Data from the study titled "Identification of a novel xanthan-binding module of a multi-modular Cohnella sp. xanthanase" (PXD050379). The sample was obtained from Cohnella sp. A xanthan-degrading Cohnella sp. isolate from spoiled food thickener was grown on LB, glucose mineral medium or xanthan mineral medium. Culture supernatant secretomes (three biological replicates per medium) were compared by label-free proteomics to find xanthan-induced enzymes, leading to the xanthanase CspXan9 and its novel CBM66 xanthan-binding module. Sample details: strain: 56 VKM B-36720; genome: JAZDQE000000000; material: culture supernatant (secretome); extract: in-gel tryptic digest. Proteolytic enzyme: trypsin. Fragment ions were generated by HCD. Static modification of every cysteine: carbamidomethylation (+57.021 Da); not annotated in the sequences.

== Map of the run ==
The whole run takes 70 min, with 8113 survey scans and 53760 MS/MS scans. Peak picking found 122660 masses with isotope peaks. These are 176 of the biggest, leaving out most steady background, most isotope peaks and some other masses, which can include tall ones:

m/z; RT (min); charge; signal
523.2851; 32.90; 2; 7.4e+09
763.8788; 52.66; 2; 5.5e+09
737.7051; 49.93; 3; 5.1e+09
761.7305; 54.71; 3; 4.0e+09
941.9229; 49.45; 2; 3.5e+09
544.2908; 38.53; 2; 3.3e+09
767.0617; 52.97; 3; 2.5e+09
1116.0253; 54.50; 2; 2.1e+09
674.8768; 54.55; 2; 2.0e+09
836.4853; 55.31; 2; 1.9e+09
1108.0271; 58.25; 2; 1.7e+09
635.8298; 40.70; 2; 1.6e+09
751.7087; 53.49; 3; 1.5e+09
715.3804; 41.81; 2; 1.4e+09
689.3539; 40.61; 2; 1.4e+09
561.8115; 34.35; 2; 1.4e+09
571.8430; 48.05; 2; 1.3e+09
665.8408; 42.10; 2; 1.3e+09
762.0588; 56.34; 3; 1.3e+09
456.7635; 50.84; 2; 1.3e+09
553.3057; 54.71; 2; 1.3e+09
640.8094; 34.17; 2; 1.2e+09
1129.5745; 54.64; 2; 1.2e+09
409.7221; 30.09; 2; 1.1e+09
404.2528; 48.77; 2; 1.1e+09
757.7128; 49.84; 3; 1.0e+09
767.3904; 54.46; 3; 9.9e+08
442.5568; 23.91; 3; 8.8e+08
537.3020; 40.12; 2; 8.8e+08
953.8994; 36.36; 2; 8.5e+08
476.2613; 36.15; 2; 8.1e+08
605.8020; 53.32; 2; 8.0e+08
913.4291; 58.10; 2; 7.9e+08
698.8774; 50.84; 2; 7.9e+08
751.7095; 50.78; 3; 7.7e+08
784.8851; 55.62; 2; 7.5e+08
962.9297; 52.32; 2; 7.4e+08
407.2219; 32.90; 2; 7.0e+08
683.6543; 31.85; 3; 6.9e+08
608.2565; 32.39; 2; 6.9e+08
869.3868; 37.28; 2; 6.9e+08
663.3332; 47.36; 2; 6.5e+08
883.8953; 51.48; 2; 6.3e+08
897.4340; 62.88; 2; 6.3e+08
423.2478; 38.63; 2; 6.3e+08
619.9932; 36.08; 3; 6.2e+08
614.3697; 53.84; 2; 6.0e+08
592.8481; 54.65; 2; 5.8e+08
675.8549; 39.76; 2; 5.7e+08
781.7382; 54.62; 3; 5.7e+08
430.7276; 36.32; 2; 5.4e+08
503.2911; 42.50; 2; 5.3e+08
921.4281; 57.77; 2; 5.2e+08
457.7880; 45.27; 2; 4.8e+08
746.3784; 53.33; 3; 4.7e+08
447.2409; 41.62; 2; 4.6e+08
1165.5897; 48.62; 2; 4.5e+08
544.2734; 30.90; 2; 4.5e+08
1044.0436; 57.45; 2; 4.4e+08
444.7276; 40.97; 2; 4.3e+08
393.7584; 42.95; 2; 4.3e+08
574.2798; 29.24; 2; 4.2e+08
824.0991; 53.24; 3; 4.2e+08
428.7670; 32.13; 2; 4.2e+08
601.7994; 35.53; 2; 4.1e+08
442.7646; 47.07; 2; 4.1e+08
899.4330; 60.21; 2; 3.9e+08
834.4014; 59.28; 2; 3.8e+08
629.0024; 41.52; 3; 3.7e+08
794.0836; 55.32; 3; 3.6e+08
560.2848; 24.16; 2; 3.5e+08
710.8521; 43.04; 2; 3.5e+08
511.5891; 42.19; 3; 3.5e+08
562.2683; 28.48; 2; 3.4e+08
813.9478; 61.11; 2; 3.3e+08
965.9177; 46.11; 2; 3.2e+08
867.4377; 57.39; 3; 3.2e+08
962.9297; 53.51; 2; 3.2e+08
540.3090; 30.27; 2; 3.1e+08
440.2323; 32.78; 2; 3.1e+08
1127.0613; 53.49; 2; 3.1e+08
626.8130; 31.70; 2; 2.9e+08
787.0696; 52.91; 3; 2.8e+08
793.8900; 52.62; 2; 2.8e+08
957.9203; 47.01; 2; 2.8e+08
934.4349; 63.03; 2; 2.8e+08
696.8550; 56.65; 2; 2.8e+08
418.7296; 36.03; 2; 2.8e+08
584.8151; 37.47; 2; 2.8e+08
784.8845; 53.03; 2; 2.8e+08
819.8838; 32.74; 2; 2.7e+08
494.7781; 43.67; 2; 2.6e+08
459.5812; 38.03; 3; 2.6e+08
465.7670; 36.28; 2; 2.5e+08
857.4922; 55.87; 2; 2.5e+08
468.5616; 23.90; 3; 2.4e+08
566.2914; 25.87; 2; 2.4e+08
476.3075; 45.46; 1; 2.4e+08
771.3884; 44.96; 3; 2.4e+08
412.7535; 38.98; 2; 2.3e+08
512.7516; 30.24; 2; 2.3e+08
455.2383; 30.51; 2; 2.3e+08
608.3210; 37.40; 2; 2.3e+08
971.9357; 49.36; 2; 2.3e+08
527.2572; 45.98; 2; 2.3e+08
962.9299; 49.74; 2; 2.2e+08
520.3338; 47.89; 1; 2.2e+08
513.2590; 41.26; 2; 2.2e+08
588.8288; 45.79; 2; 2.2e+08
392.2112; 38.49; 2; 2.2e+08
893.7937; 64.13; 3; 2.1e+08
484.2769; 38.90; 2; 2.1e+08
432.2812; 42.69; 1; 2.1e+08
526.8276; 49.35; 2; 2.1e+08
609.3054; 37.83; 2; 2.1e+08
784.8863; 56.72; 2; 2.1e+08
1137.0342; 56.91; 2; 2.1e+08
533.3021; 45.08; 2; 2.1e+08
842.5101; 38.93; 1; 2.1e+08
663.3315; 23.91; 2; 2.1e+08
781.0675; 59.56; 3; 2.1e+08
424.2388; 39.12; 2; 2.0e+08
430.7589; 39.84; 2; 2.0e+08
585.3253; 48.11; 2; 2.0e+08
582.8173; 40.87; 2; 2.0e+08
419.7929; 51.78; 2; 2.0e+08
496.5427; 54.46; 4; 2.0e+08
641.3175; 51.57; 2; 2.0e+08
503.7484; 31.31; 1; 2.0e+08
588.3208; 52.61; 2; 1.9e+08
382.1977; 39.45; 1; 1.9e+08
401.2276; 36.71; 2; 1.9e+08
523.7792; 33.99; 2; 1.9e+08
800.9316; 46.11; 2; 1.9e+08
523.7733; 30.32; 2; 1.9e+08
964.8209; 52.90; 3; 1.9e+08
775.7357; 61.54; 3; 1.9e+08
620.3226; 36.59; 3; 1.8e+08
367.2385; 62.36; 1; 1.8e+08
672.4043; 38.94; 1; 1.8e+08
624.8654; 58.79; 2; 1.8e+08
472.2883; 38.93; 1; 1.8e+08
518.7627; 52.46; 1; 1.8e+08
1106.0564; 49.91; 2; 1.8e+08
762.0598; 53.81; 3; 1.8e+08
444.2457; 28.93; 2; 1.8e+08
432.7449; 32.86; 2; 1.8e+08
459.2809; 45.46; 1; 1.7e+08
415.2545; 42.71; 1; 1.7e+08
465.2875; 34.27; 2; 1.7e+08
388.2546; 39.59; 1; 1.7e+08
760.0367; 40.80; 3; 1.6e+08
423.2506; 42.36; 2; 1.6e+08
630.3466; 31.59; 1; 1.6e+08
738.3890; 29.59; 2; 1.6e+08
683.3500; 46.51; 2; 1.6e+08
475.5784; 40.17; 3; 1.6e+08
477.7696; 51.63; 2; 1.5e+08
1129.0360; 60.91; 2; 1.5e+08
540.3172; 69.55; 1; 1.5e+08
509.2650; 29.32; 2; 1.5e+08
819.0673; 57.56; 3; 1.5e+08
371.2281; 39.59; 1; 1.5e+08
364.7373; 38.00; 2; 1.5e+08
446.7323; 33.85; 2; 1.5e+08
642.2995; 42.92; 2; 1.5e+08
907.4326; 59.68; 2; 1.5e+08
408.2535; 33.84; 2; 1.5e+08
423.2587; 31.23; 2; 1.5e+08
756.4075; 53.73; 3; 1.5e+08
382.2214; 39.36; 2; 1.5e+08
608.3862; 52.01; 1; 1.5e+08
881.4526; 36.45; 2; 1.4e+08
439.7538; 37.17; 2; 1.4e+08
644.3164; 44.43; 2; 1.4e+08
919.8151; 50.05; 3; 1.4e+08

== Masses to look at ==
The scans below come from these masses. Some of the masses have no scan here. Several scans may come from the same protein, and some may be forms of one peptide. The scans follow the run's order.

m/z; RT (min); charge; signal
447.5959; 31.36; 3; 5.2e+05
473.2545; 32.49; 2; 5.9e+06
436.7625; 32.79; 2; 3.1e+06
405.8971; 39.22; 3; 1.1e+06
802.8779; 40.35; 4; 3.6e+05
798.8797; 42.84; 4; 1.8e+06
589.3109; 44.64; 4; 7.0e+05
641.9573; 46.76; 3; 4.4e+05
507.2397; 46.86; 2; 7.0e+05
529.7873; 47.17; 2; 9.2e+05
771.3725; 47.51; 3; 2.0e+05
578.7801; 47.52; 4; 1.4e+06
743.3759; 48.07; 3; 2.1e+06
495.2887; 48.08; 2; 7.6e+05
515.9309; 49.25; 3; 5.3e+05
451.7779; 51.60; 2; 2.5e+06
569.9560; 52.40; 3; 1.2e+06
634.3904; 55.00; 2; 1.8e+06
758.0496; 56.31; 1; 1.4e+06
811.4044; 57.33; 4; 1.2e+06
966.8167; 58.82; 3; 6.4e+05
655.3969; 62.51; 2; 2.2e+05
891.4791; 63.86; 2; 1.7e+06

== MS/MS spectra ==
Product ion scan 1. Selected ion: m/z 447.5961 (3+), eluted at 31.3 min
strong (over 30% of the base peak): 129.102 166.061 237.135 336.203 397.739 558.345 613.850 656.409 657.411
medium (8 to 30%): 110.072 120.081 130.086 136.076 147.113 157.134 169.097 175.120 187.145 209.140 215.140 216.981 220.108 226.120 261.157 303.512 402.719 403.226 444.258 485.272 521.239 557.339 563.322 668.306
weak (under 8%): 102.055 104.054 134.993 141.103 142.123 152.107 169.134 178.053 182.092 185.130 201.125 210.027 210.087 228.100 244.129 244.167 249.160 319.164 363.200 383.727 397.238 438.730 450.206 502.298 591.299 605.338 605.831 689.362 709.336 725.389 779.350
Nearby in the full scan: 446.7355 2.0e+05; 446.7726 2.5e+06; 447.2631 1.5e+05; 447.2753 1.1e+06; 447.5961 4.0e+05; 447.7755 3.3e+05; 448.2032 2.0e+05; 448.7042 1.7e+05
Matched peaks: {"y1+ +K": 147.113, "y2+ +N": 261.157, "y4+ +AA": 403.226, "y5+ +V": 502.298, "y10++": 563.322, "y11++ +T": 613.850, "b2+ +LT": 215.140, "b6+": 725.389, "b6++": 363.200, "y1-H2O+": 129.102, "y1-NH3+": 130.086, "y2-NH3+": 244.129, "y5-NH3+": 485.272, "y11-NH3++": 605.338, "a2+": 187.145, "Imm-E": 102.055}
What it could be:
1. LTERPQIVAANK as its M+1 isotope | 99%

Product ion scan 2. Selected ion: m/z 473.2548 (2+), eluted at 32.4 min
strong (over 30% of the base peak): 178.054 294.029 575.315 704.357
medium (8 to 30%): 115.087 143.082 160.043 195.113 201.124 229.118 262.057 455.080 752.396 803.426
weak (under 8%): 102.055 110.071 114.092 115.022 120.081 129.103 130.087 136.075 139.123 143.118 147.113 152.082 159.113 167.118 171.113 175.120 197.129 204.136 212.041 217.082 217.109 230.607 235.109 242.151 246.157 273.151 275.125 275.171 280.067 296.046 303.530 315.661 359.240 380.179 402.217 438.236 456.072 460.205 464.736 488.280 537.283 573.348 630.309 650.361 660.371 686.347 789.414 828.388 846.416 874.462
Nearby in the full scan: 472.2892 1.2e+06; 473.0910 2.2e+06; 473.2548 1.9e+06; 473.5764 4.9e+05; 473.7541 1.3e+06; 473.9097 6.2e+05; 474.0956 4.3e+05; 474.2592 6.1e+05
Matched peaks: {"y1+ +R": 175.120, "y2+ +A": 246.157, "y3+ +I": 359.240, "y4+ +E": 488.280, "y5+ +S": 575.315, "y6+ +E": 704.357, "y7+ +V": 803.426, "y7++": 402.217, "y8+ +A": 874.462, "b2+ +AA": 143.082, "b3+ +V": 242.151, "y6-H2O+": 686.347, "a2+": 115.087, "p-NH3++": 464.736, "Imm-E": 102.055}
What it could be:
1. AAVESEIAR | 99%

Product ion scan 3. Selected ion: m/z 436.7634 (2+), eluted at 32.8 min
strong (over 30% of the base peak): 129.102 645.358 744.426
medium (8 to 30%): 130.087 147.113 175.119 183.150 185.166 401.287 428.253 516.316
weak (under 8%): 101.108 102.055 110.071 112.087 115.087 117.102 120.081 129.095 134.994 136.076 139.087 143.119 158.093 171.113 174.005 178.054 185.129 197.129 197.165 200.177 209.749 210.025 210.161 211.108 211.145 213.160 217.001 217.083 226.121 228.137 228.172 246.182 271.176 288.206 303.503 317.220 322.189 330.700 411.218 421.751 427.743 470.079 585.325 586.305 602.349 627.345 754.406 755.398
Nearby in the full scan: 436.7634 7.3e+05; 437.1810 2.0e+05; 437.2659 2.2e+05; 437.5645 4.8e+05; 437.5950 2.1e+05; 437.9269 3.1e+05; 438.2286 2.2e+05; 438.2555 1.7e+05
Matched peaks: {"y1+ +R": 175.119, "y2+ +I": 288.206, "y3+ +I": 401.287, "y4+ +D": 516.316, "y5+ +E": 645.358, "y6+ +V": 744.426, "b2+ +KV": 228.172, "b5+ +EDI": 585.325, "y1-NH3+": 158.093, "y2-NH3+": 271.176, "y5-H2O+": 627.345, "b2-H2O+": 210.161, "b2-NH3+": 211.145, "a1+": 101.108, "a2+": 200.177, "p-NH3++": 428.253, "Imm-E": 102.055, "Imm-R-NH3": 112.087}
What it could be:
1. KVEDIIR | 99%

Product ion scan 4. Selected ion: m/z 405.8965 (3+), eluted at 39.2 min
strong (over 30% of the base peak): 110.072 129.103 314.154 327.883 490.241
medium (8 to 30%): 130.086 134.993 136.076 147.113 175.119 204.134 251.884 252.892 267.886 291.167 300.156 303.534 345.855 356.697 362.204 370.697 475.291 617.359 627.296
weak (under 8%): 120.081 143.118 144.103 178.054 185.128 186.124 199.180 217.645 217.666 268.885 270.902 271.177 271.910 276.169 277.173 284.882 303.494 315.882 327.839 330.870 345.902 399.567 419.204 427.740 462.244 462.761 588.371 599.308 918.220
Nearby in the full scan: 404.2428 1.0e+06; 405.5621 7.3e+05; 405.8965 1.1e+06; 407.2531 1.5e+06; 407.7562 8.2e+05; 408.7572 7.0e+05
Matched peaks: {"y1+ +K": 147.113, "y2+ +G": 204.134, "y4+ +SA": 362.204, "y5+ +L": 475.291, "y6+ +I": 588.371, "b3+ +RDF": 419.204, "b4+ +A": 490.241, "b5+ +H": 627.296, "b5++": 314.154, "b6++ +I": 370.697, "y1-H2O+": 129.103, "y1-NH3+": 130.086, "y2-H2O+": 186.124, "b8-NH3++": 462.244, "a5+": 599.308, "Imm-H": 110.072, "Imm-F": 120.081}
What it could be:
1. RDFAHILSAGK as its M+1 isotope | 98%

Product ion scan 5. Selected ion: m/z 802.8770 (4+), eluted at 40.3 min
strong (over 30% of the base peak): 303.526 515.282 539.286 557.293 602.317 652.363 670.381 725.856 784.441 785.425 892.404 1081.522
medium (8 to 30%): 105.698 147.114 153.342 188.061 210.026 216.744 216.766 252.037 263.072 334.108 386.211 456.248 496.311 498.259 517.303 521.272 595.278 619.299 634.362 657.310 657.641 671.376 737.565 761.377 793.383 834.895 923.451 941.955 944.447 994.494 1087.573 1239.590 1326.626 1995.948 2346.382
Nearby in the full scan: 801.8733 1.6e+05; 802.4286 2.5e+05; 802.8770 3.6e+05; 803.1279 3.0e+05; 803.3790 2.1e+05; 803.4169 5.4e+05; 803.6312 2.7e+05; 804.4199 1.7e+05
Matched peaks: {"y1+ +K": 147.114, "y4+ +LEQ": 517.303, "y7+ +NYE": 923.451, "y8+ +A": 994.494, "y9+ +S": 1081.522, "y11+ +SA": 1239.590, "y12+ +S": 1326.626, "b14++": 725.856, "b15++ +A": 761.377, "b16++ +M[Oxidation]": 834.895, "b17++ +D": 892.404, "b17+++": 595.278, "b18++ +V": 941.955, "b19+++ +S": 657.310, "y3-H2O+": 386.211, "int(AM[Oxidation]D)": 334.108, "b19+++ M+1": 657.641}
What it could be:
1. TSARPGQSEHQTGLAM[Oxidation]DVSSASANYELEQK | 90%

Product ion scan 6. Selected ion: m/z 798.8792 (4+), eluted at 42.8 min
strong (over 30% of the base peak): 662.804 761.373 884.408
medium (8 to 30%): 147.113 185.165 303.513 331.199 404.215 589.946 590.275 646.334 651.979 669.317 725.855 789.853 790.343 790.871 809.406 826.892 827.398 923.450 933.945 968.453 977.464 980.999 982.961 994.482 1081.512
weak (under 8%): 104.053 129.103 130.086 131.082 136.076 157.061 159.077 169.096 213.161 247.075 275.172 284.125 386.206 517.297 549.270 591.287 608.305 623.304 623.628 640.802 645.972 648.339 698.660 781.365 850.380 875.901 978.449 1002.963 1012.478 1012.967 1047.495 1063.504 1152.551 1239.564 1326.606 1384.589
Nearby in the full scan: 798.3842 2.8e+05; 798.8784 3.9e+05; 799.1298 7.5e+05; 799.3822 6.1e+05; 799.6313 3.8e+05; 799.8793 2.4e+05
Relative to scan 5, the neutral mass is about 15.99 Da lighter. Shared peaks include scan 5's b15++, y1+, y4+, y7+, y8+, y9+, y11+ and y12+. Shifted by that mass, divided by the ion's charge: that scan's b16++ to 826.892, b17++ to 884.408, b17+++ to 589.946, b18++ to 933.945, b19+++ to 651.979.
Matched peaks: {"y1+ +K": 147.113, "y2+ +Q": 275.172, "y3+ +E": 404.215, "y4+ +L": 517.297, "y5+ +E": 646.334, "y6+ +Y": 809.406, "y7+ +N": 923.450, "y8+ +A": 994.482, "y9+ +S": 1081.512, "y10+ +A": 1152.551, "y11+ +S": 1239.564, "y12+ +S": 1326.606, "y27+++": 978.449, "b11++": 590.275, "b12++ +T": 640.802, "b13++ +G": 669.317, "b14++ +L": 725.855, "b15++ +A": 761.373, "b16++ +M": 826.892, "b17++ +D": 884.408, "b17+++": 589.946, "b18++ +V": 933.945, "b19++ +S": 977.464, "b19+++": 651.979, "y1-H2O+": 129.103, "y1-NH3+": 130.086, "y3-H2O+": 386.206, "y9-H2O+": 1063.504, "b17-NH3++": 875.901, "b19-H2O++": 968.453, "b20-NH3++": 1012.478, "b21-H2O++": 1047.495, "int(SA-CO)": 131.082, "int(SA)": 159.077, "int(MD)": 247.075, "Imm-M": 104.053, "Imm-Y": 136.076, "b16++ M+1": 827.398}
What it could be:
1. TSARPGQSEHQTGLAMDVSSASANYELEQK | 98%

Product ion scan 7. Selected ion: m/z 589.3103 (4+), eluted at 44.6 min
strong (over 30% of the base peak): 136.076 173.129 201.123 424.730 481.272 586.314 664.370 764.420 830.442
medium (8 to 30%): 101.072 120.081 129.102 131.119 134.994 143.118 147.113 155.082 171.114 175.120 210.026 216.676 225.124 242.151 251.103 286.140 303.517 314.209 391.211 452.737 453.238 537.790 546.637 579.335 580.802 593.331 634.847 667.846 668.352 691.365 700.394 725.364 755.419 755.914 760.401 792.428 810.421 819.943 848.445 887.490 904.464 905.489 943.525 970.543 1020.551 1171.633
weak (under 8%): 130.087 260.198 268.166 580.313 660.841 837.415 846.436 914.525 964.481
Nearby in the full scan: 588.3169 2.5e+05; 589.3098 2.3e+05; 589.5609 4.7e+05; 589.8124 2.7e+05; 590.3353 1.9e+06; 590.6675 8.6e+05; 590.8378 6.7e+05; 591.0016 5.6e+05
Matched peaks: {"y1+ +K": 147.113, "y2+ +L": 260.198, "y8+": 904.464, "y8++": 452.737, "y10++ +GI": 537.790, "y11+ +P": 1171.633, "y11++": 586.314, "y11+++": 391.211, "y12++ +Y": 667.846, "y13++ +D": 725.364, "y15++ +GL": 810.421, "b5+": 593.331, "b6+ +A": 664.370, "b8+ +AG": 792.428, "b10+ +LD": 1020.551, "y1-H2O+": 129.102, "y1-NH3+": 130.087, "y16-NH3++": 837.415, "b9-H2O+": 887.490, "int(AGL)": 242.151, "int(PGI)": 268.166, "int(GLD)": 286.140, "Imm-Y": 136.076, "y8++ M+1": 453.238, "y12++ M+1": 668.352}
What it could be:
1. KTYSIAAGLDYPGIGPEHSHLK | 99%

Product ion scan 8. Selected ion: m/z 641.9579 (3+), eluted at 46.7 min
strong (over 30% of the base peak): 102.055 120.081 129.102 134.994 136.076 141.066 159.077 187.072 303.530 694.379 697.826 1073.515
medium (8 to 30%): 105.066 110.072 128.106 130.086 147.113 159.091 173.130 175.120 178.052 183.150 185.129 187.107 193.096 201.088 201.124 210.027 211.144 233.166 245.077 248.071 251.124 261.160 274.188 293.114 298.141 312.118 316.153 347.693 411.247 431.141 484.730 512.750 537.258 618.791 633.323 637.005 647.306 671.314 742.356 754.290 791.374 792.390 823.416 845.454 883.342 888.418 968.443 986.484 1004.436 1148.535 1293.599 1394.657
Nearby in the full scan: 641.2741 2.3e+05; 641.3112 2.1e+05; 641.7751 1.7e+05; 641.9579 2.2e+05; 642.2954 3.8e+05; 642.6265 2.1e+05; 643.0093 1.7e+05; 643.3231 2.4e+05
Matched peaks: {"y1+ +R": 175.120, "y2+ +V": 274.188, "y3+ +H": 411.247, "y5+ +PW": 694.379, "y5++": 347.693, "y6+ +E": 823.416, "y7+ +Y": 986.484, "y8+ +S": 1073.515, "y8++": 537.258, "y9++ +Y": 618.791, "y10+ +G": 1293.599, "y10++": 647.306, "y11+ +T": 1394.657, "y11++": 697.826, "b2+ +GE": 187.072, "b4+ +ED": 431.141, "a2+": 159.077, "int(VT-CO)": 173.130, "int(VT)": 201.124, "int(ED)": 245.077, "int(YE)": 293.114, "int(DVT-H2O)": 298.141, "int(DVT)": 316.153, "Imm-E": 102.055, "Imm-H": 110.072, "Imm-Y": 136.076, "Imm-W": 159.091}
What it could be:
1. GEEDVTGYSYEPWHVR | 99%

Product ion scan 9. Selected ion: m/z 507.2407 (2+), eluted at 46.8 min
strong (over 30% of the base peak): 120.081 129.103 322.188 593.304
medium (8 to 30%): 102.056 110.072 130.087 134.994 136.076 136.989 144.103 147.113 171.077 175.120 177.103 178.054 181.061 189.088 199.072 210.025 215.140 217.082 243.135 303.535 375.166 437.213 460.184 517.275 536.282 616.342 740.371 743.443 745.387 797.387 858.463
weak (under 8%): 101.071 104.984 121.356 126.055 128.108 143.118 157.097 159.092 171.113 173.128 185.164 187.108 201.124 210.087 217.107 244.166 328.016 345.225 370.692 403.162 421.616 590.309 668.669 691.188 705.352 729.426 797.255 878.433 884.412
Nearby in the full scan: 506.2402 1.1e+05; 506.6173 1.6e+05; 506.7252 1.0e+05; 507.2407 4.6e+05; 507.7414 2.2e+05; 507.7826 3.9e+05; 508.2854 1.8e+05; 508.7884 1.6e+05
Matched peaks: {"y1+ +R": 175.120, "y2+ +F": 322.188, "y3+ +D": 437.213, "y4+ +V": 536.282, "y5+ +G": 593.304, "y6+ +F": 740.371, "y6++": 370.692, "y7+ +G": 797.387, "y8+ +S": 884.412, "b2+ +ES": 217.082, "b2-H2O+": 199.072, "b4-H2O+": 403.162, "b5-H2O+": 460.184, "a1+": 102.056, "a2+": 189.088, "int(GV-CO)": 129.103, "int(GV)": 157.097, "Imm-F": 120.081}
What it could be:
1. ESGFGVDFR | 99%

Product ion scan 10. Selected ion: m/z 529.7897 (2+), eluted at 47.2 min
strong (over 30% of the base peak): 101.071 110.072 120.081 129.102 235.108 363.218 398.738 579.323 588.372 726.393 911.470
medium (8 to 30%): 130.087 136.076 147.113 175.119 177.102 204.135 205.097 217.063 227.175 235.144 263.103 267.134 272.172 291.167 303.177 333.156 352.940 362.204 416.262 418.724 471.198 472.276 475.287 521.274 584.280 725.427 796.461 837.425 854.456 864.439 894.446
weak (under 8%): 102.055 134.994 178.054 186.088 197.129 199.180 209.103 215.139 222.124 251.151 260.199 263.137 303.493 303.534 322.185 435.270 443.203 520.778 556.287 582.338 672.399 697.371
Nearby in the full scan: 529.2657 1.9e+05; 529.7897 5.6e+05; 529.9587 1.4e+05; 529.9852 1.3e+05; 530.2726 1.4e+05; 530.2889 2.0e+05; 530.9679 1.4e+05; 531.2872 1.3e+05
Matched peaks: {"y1+ +K": 147.113, "y2+ +G": 204.135, "y4+ +SA": 362.204, "y5+ +L": 475.287, "y6+ +I": 588.372, "y7+ +H": 725.427, "y7++": 363.218, "y8+ +A": 796.461, "y8++": 398.738, "y9++ +F": 472.276, "b2+ +DF": 263.103, "b4+ +AH": 471.198, "b5+ +I": 584.280, "b6+ +L": 697.371, "y1-H2O+": 129.102, "y1-NH3+": 130.087, "b8-H2O+": 837.425, "b9-H2O+": 894.446, "a2+": 235.108, "a4+": 443.203, "a5+": 556.287, "p-H2O++": 520.778, "p-NH3++": 521.274, "int(IL-CO)": 199.180, "int(AH)": 209.103, "int(IL)": 227.175, "int(HI)": 251.151, "int(AHI)": 322.185, "int(AHIL)": 435.270, "Imm-H": 110.072, "Imm-F": 120.081}
What it could be:
1. DFAHILSAGK | 90%

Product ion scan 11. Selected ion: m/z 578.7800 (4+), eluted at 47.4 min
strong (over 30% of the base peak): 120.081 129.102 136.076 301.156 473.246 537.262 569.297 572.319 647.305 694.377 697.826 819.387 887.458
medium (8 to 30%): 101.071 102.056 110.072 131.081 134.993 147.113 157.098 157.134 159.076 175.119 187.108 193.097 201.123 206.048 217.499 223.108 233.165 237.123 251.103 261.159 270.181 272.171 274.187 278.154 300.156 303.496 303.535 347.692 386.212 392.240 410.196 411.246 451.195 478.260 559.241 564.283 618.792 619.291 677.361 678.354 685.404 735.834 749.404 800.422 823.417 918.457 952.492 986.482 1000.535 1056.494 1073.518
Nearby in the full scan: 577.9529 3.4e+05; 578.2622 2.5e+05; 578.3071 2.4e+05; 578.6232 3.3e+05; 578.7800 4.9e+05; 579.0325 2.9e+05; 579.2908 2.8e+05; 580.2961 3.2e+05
Relative to scan 8, the neutral mass is about 388.24 Da heavier. Shared peaks include scan 8's y5++, y6+, y7+, y8+, y8++, y9++, y10++ and y11++. Shifted by that mass: that scan's b4+ to 819.387 (b7+ here).
Matched peaks: {"y1+ +R": 175.119, "y2+ +V": 274.187, "y3+ +H": 411.246, "y5+ +PW": 694.377, "y5++": 347.692, "y6+ +E": 823.417, "y7+ +Y": 986.482, "y8+ +S": 1073.518, "y8++": 537.262, "y9++ +Y": 618.792, "y10++ +G": 647.305, "y11++ +T": 697.826, "b2+ +FL": 261.159, "b7+": 819.387, "b7++": 410.196, "b8+ +V": 918.457, "y8-NH3+": 1056.494, "a2+": 233.165, "int(TG-CO)": 131.081, "int(TG)": 159.076, "int(VT)": 201.123, "int(YS-CO)": 223.108, "int(YS)": 251.103, "Imm-E": 102.056, "Imm-H": 110.072, "Imm-F": 120.081, "Imm-Y": 136.076, "y9++ M+1": 619.291}
What it could be:
1. FLKGEEDVTGYSYEPWHVR | 99%

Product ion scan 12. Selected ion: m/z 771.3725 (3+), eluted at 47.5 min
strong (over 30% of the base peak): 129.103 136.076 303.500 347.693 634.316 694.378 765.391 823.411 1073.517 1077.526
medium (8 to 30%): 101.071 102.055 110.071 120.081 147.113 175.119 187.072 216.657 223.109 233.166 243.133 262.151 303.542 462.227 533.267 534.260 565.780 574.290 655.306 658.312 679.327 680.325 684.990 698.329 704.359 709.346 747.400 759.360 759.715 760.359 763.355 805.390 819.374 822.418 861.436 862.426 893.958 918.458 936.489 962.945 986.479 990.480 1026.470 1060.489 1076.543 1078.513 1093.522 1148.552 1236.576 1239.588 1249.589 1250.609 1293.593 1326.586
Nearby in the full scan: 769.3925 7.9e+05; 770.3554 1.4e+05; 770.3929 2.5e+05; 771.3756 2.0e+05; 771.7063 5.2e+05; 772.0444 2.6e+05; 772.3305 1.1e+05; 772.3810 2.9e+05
The same neutral mass as scan 11, at another charge and at about the same time. The peaks in common include that scan's b7+, b8+, y1+, y5+, y5++, y6+, y7+ and y8+.
Matched peaks: {"y1+ +R": 175.119, "y5+": 694.378, "y5++": 347.693, "y6+ +E": 823.411, "y7+ +Y": 986.479, "y8+ +S": 1073.517, "y9+ +Y": 1236.576, "y10+ +G": 1293.593, "y17++": 1026.470, "b6+": 704.359, "b7+ +D": 819.374, "b8+ +V": 918.458, "b10+ +TG": 1076.543, "b11+ +Y": 1239.588, "b12-NH3++": 655.306, "b18-H2O++": 1060.489, "a2+": 233.166, "Imm-E": 102.055, "Imm-H": 110.071, "Imm-F": 120.081, "Imm-Y": 136.076}
What it could be:
1. FLKGEEDVTGYSYEPWHVR | 99%

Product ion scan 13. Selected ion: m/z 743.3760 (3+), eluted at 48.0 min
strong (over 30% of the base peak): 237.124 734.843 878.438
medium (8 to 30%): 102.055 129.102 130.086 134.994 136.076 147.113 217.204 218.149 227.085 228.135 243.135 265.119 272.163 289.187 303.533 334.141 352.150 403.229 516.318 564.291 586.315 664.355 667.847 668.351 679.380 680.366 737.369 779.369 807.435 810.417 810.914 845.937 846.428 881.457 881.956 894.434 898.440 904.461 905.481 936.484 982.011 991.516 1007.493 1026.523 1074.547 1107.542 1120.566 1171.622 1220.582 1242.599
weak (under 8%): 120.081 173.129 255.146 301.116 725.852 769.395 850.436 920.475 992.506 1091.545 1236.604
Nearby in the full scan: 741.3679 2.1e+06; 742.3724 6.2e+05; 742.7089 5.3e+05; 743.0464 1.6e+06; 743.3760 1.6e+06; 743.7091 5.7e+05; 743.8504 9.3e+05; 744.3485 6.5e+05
Matched peaks: {"y1+ +K": 147.113, "y8+": 904.461, "y11+ +PGI": 1171.622, "y11++": 586.315, "y12++ +Y": 667.847, "y15++ +GLD": 810.417, "y16++ +A": 845.937, "y17++ +A": 881.457, "b2+ +TY": 265.119, "b3+ +S": 352.150, "y1-H2O+": 129.102, "y1-NH3+": 130.086, "b3-H2O+": 334.141, "a2+": 237.124, "int(GIG)": 228.135, "int(SIA)": 272.163, "Imm-E": 102.055, "Imm-Y": 136.076, "y12++ M+1": 668.351, "y15++ M+1": 810.914, "y17++ M+1": 881.956}
What it could be:
1. TYSIAAGLDYPGIGPEHSHLK as its M+2 isotope | 90%

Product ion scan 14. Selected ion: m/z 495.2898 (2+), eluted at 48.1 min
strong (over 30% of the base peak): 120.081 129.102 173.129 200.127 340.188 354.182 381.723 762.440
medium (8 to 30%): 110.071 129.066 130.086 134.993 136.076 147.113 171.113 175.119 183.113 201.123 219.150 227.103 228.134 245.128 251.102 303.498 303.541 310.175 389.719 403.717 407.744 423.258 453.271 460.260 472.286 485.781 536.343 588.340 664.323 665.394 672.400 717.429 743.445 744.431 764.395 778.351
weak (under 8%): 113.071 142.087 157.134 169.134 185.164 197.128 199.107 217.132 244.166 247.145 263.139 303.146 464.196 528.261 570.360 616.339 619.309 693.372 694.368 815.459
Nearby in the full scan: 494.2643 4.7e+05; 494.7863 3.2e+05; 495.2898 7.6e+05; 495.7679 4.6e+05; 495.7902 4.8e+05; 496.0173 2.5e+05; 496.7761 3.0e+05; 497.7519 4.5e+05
Matched peaks: {"y1+ +K": 147.113, "y2+ +Y": 310.175, "y3+ +L": 423.258, "y4+ +L": 536.343, "y6+ +PE": 762.440, "y6++": 381.723, "b2+ +AG": 129.066, "b3+ +V": 228.134, "y1-H2O+": 129.102, "y1-NH3+": 130.086, "y6-H2O+": 744.431, "int(PEL)": 340.188, "int(PELL)": 453.271, "Imm-Y": 136.076}
What it could be:
1. AGVPELLYK | 98%

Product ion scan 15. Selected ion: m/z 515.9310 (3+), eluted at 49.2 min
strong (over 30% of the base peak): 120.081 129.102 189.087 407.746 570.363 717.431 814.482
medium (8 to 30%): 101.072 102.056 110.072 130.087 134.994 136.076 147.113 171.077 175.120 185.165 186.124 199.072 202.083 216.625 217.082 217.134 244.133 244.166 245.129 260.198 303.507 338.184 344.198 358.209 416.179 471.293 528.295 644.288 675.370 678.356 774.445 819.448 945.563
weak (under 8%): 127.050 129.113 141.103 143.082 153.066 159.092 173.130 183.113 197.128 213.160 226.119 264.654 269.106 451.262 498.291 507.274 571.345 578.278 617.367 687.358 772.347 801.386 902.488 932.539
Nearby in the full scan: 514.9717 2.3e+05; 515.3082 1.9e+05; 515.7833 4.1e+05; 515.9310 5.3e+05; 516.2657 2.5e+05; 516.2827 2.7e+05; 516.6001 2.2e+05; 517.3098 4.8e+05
Matched peaks: {"y1+ +K": 147.113, "y2+ +L": 260.198, "y4+ +HM": 528.295, "y4++": 264.654, "y5+ +F": 675.370, "y5++": 338.184, "y6+ +V": 774.445, "y7+ +Q": 902.488, "y11++": 687.358, "b4+": 416.179, "b6+ +VE": 644.288, "b7+ +Q": 772.347, "b10++ +VFH": 578.278, "y1-H2O+": 129.102, "y1-NH3+": 130.087, "y8-H2O++": 507.274, "y11-H2O++": 678.356, "Imm-Q": 101.072, "Imm-E": 102.056, "Imm-H": 110.072, "Imm-F": 120.081}
What it could be:
1. GDKDVEQVFHMLK | 99%

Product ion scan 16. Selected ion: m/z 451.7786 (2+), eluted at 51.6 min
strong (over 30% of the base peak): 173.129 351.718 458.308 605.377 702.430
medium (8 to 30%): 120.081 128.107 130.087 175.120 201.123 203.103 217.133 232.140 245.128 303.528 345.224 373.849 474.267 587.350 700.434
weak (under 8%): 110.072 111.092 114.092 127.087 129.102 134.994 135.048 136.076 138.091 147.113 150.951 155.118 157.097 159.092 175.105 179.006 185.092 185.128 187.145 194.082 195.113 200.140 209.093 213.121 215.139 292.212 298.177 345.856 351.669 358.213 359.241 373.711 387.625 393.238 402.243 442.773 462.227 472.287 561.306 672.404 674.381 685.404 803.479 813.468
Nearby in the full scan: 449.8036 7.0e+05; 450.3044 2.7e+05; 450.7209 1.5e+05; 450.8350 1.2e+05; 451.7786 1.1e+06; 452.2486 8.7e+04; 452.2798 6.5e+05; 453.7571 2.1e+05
Matched peaks: {"y1+ +R": 175.120, "y2+ +G": 232.140, "y3+ +L": 345.224, "y4+ +L": 458.308, "y5+ +F": 605.377, "y6+ +P": 702.430, "y6++": 351.718, "y7+ +T": 803.479, "y7++": 402.243, "b2+ +VT": 201.123, "b3+ +P": 298.177, "y6-NH3+": 685.404, "y7-H2O++": 393.238, "a2+": 173.129, "p-H2O++": 442.773, "int(PF-CO)": 217.133, "int(PF)": 245.128, "int(PFL)": 358.213, "Imm-F": 120.081}
What it could be:
1. VTPFLLGR | 99%

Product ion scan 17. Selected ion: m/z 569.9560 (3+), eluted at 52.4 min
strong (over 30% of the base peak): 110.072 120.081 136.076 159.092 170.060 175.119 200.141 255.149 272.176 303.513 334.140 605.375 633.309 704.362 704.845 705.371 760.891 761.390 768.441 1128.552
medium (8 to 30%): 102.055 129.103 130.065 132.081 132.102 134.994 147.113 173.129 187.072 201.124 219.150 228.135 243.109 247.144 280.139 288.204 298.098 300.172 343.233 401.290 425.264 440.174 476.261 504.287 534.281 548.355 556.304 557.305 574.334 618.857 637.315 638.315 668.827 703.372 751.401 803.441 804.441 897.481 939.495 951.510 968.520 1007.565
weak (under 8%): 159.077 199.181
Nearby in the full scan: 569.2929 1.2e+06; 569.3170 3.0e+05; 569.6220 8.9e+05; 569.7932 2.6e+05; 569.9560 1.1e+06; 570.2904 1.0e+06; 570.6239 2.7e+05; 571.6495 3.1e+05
Matched peaks: {"y1+ +R": 175.119, "y2+ +I": 288.204, "y3+ +I": 401.290, "y4+ +F": 548.355, "y5+ +G": 605.375, "y6+ +Y": 768.441, "y7+ +E": 897.481, "y8+ +A": 968.520, "y9+ +C": 1128.552, "y10++ +H": 633.309, "y11++ +A": 668.827, "y13++ +LA": 760.891, "b2+ +WL": 300.172, "a2+": 272.176, "int(AAH)": 280.139, "int(HC)": 298.098, "int(AAHC)": 440.174, "Imm-E": 102.055, "Imm-H": 110.072, "Imm-F": 120.081, "Imm-Y": 136.076, "Imm-W": 159.092, "y13++ M+1": 761.390}
What it could be:
1. WLAAHCAEYGFIIR as its M+1 isotope | 99%

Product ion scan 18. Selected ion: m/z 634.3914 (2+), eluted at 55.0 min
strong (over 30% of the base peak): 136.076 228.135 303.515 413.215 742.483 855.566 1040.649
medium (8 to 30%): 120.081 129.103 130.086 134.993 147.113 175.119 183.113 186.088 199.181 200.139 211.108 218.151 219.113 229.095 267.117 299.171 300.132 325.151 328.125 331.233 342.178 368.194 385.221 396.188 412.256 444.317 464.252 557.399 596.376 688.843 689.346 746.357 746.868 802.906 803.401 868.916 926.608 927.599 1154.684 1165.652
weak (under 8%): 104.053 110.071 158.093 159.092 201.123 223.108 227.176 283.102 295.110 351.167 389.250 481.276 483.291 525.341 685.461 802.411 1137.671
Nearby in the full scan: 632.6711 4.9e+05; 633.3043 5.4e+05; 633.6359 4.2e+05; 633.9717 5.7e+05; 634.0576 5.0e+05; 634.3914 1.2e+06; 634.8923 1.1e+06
Matched peaks: {"y1+ +K": 147.113, "y2+ +A": 218.151, "y3+ +L": 331.233, "y4+ +L": 444.317, "y5+ +I": 557.399, "y6+ +Q": 685.461, "y7+ +G": 742.483, "y8+ +I": 855.566, "y9+ +A": 926.608, "y10+ +N": 1040.649, "y11+ +N": 1154.684, "b2+ +IN": 228.135, "b3+ +N": 342.178, "b4+ +A": 413.215, "y1-H2O+": 129.103, "y1-NH3+": 130.086, "y2-NH3+": 201.123, "y11-NH3+": 1137.671, "b2-NH3+": 211.108, "b3-NH3+": 325.151, "b4-NH3+": 396.188, "a2+": 200.139, "a4+": 385.221, "int(NA-CO)": 158.093, "int(NA)": 186.088, "int(IL-CO)": 199.181, "int(IL)": 227.176, "int(NN)": 229.095, "int(NAI)": 299.171, "int(NNA)": 300.132, "int(IGQI)": 412.256}
What it could be:
1. INNAIGQILLAK | 99%

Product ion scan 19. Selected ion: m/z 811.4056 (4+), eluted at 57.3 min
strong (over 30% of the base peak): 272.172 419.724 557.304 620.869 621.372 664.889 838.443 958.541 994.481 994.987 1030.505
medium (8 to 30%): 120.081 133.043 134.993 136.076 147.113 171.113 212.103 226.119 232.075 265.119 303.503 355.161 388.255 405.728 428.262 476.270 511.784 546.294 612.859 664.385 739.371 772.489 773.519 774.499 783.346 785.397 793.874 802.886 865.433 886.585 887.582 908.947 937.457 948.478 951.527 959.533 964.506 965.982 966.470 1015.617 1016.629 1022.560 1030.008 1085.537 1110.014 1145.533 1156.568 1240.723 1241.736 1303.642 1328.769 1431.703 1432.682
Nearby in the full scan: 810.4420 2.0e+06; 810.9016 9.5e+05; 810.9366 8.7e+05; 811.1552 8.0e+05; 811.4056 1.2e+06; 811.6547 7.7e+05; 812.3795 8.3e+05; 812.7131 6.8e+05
Matched peaks: {"y4+": 428.262, "y5+ +E": 557.304, "y8+ +YID": 948.478, "y9+ +H": 1085.537, "y10+ +A": 1156.568, "y11+ +F": 1303.642, "y13+ +GA": 1431.703, "y16++ +NAI": 865.433, "y17++ +S": 908.947, "y18++ +G": 937.457, "y19++ +G": 965.982, "y20++ +G": 994.481, "y21++ +A": 1030.008, "y22++ +C": 1110.014, "y23++ +A": 1145.533, "b7+": 739.371, "b8+ +V": 838.443, "b8++": 419.724, "b9+ +I": 951.527, "b9++": 476.270, "b10+ +A": 1022.560, "b10++": 511.784, "Imm-F": 120.081, "Imm-C(cam)": 133.043, "Imm-Y": 136.076, "y20++ M+1": 994.987, "y21++ M+1": 1030.505}
What it could be:
1. EGRLPDAVIACAGGGSNAIGAFAHYIDEPGVR as its M+2 isotope | 99%

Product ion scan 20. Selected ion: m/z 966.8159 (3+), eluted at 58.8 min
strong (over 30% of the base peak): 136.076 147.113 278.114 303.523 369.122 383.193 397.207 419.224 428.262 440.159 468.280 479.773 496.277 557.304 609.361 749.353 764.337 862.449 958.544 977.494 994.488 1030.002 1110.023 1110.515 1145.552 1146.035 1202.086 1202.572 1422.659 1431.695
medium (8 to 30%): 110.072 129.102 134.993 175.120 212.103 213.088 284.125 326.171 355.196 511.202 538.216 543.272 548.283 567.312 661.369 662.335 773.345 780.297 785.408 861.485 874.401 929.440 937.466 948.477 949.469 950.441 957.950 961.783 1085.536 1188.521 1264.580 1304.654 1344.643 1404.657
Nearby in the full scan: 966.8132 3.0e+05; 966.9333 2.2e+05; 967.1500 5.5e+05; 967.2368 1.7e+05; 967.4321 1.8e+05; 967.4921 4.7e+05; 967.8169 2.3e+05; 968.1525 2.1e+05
Matched peaks: {"y1+ +R": 175.120, "y4+ +PGV": 428.262, "y5+ +E": 557.304, "y7+ +ID": 785.408, "y8+ +Y": 948.477, "y9+ +H": 1085.536, "y9++": 543.272, "y13+": 1431.695, "y18++": 937.466, "y20++ +GG": 994.488, "y21++ +A": 1030.002, "y22++ +C": 1110.023, "y24++ +IA": 1202.086, "y27++ +DAV": 1344.643, "b3+ +LPD": 326.171, "b4+ +A": 397.207, "b5+ +V": 496.277, "b6+ +I": 609.361, "a5+": 468.280, "int(PDA)": 284.125, "int(PDAV)": 383.193, "int(PDAVIA)": 567.312, "Imm-H": 110.072, "Imm-Y": 136.076, "y22++ M+1": 1110.515}
What it could be:
1. LPDAVIACAGGGSNAIGAFAHYIDEPGVR | 99%

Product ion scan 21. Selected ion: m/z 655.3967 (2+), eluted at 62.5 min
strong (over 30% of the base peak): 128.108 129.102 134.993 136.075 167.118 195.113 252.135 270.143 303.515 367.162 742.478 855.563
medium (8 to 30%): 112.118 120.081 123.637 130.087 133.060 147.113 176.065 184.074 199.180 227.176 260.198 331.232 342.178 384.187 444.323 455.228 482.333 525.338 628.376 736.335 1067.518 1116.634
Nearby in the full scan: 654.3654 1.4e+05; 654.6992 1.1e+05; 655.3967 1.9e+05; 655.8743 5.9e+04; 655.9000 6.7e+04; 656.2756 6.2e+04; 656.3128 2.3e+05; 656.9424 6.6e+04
Compared with scan 18, this peptide measures about 42.01 Da heavier. Shared peaks include that scan's y1+, y3+, y4+, y7+ and y8+. Shifted by that mass: that scan's b2+ to 270.143, b3+ to 384.187, b4+ to 455.228.
Matched peaks: {"y1+ +K": 147.113, "y3+ +LA": 331.232, "y4+ +L": 444.323, "y7+ +GQI": 742.478, "y8+ +I": 855.563, "b2+ +[Acetyl]-IN": 270.143, "b3+ +N": 384.187, "b4+ +A": 455.228, "y1-H2O+": 129.102, "y1-NH3+": 130.087, "b2-H2O+": 252.135, "b3-NH3+": 367.162, "a1+": 128.108, "int(IL-CO)": 199.180, "int(IL)": 227.176}
What it could be:
1. [Acetyl]-INNAIGQILLAK | 80%
2. none of these | 20%

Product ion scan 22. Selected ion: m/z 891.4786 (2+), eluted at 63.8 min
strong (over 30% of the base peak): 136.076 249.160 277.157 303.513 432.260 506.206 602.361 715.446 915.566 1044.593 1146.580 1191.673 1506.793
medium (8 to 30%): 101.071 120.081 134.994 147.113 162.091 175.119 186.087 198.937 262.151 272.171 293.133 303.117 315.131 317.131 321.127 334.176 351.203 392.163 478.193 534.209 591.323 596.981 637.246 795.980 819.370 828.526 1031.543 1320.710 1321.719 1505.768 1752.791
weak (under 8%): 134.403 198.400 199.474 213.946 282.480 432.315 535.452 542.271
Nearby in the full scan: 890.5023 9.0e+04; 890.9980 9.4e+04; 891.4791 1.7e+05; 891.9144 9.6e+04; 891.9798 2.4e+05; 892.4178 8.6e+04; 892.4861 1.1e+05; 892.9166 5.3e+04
Matched peaks: {"y1+ +R": 175.119, "y2+ +S": 262.151, "y4+ +GL": 432.260, "y6+ +GL": 602.361, "y7+ +I": 715.446, "y8+ +L": 828.526, "y9+ +S": 915.566, "y10+ +E": 1044.593, "y11+ +F": 1191.673, "y12+ +E": 1320.710, "y14+ +GQ": 1505.768, "b2+ +LY": 277.157, "b3+ +G": 334.176, "a2+": 249.160, "int(GQ)": 186.087, "int(GQE)": 315.131, "int(YGQE)": 478.193, "Imm-Q": 101.071, "Imm-F": 120.081, "Imm-Y": 136.076, "y12+ M+1": 1321.719}
What it could be:
1. LYGQEFESLIGLGLSR | 99%

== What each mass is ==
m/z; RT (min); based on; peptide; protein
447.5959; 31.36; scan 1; LTERPQIVAANK as its M+1 isotope; obgE
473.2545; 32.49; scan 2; AAVESEIAR; DUF2634 domain-containing protein (A0ABT6TNT5)
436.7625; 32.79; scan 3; KVEDIIR; psuG
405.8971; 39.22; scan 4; RDFAHILSAGK as its M+1 isotope; psuG
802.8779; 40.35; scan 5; TSARPGQSEHQTGLAM[Oxidation]DVSSASANYELEQK; M15 family metallopeptidase (A0ABT6TC54)
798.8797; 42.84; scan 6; TSARPGQSEHQTGLAMDVSSASANYELEQK; M15 family metallopeptidase (A0ABT6TC54)
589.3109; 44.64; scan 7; KTYSIAAGLDYPGIGPEHSHLK; trpB
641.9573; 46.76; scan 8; GEEDVTGYSYEPWHVR; M15 family metallopeptidase (A0ABT6TC54)
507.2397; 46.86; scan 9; ESGFGVDFR; psuG
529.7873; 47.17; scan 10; DFAHILSAGK; psuG
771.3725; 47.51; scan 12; FLKGEEDVTGYSYEPWHVR; M15 family metallopeptidase (A0ABT6TC54)
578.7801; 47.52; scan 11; FLKGEEDVTGYSYEPWHVR; M15 family metallopeptidase (A0ABT6TC54)
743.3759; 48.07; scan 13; TYSIAAGLDYPGIGPEHSHLK as its M+2 isotope; trpB
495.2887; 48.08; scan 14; AGVPELLYK; obgE
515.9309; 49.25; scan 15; GDKDVEQVFHMLK; trpB
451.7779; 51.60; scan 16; VTPFLLGR; psuG
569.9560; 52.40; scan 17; WLAAHCAEYGFIIR as its M+1 isotope; M15 family metallopeptidase (A0ABT6TC54)
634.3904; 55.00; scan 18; INNAIGQILLAK; trpB
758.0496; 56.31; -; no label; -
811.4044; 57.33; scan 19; EGRLPDAVIACAGGGSNAIGAFAHYIDEPGVR as its M+2 isotope; trpB
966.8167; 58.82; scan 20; LPDAVIACAGGGSNAIGAFAHYIDEPGVR; trpB
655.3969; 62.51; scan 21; [Acetyl]-INNAIGQILLAK (uncertain); trpB, if the peptide is right
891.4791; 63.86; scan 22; LYGQEFESLIGLGLSR; DUF2634 domain-containing protein (A0ABT6TNT5)

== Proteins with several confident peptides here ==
- Scans 1 and 14: 2 peptides of GTPase Obg (obgE, A0ABT6TDG5, Cohnella hashimotonis). These scans cover residues 272-283 and 318-326 of its 447 residues.
- Scans 2 and 22: 2 peptides of DUF2634 domain-containing protein (KB449_26415, A0ABT6TNT5, Cohnella hashimotonis). These scans cover residues 77-101 of its 151 residues.
- Scans 3, 4, 9, 10 and 16: 5 peptides of Pseudouridine-5'-phosphate glycosidase (psuG, A0ABT6TQY6, Cohnella hashimotonis). These scans cover residues 44-50, 90-100, 193-201 and 262-269 of its 303 residues.
- Scans 5, 6, 8, 11, 12 and 17: 4 peptides of M15 family metallopeptidase (KB449_05240, A0ABT6TC54, Cohnella hashimotonis). These scans cover residues 240-269 and 278-310 of its 341 residues.
- Scans 7, 13, 15, 18, 19 and 20: 6 peptides of Tryptophan synthase beta chain (trpB, A0ABT6TQ94, Cohnella hashimotonis). These scans cover residues 91-102, 223-254, 291-312 and 374-386 of its 387 residues. Scan 21 may belong here too.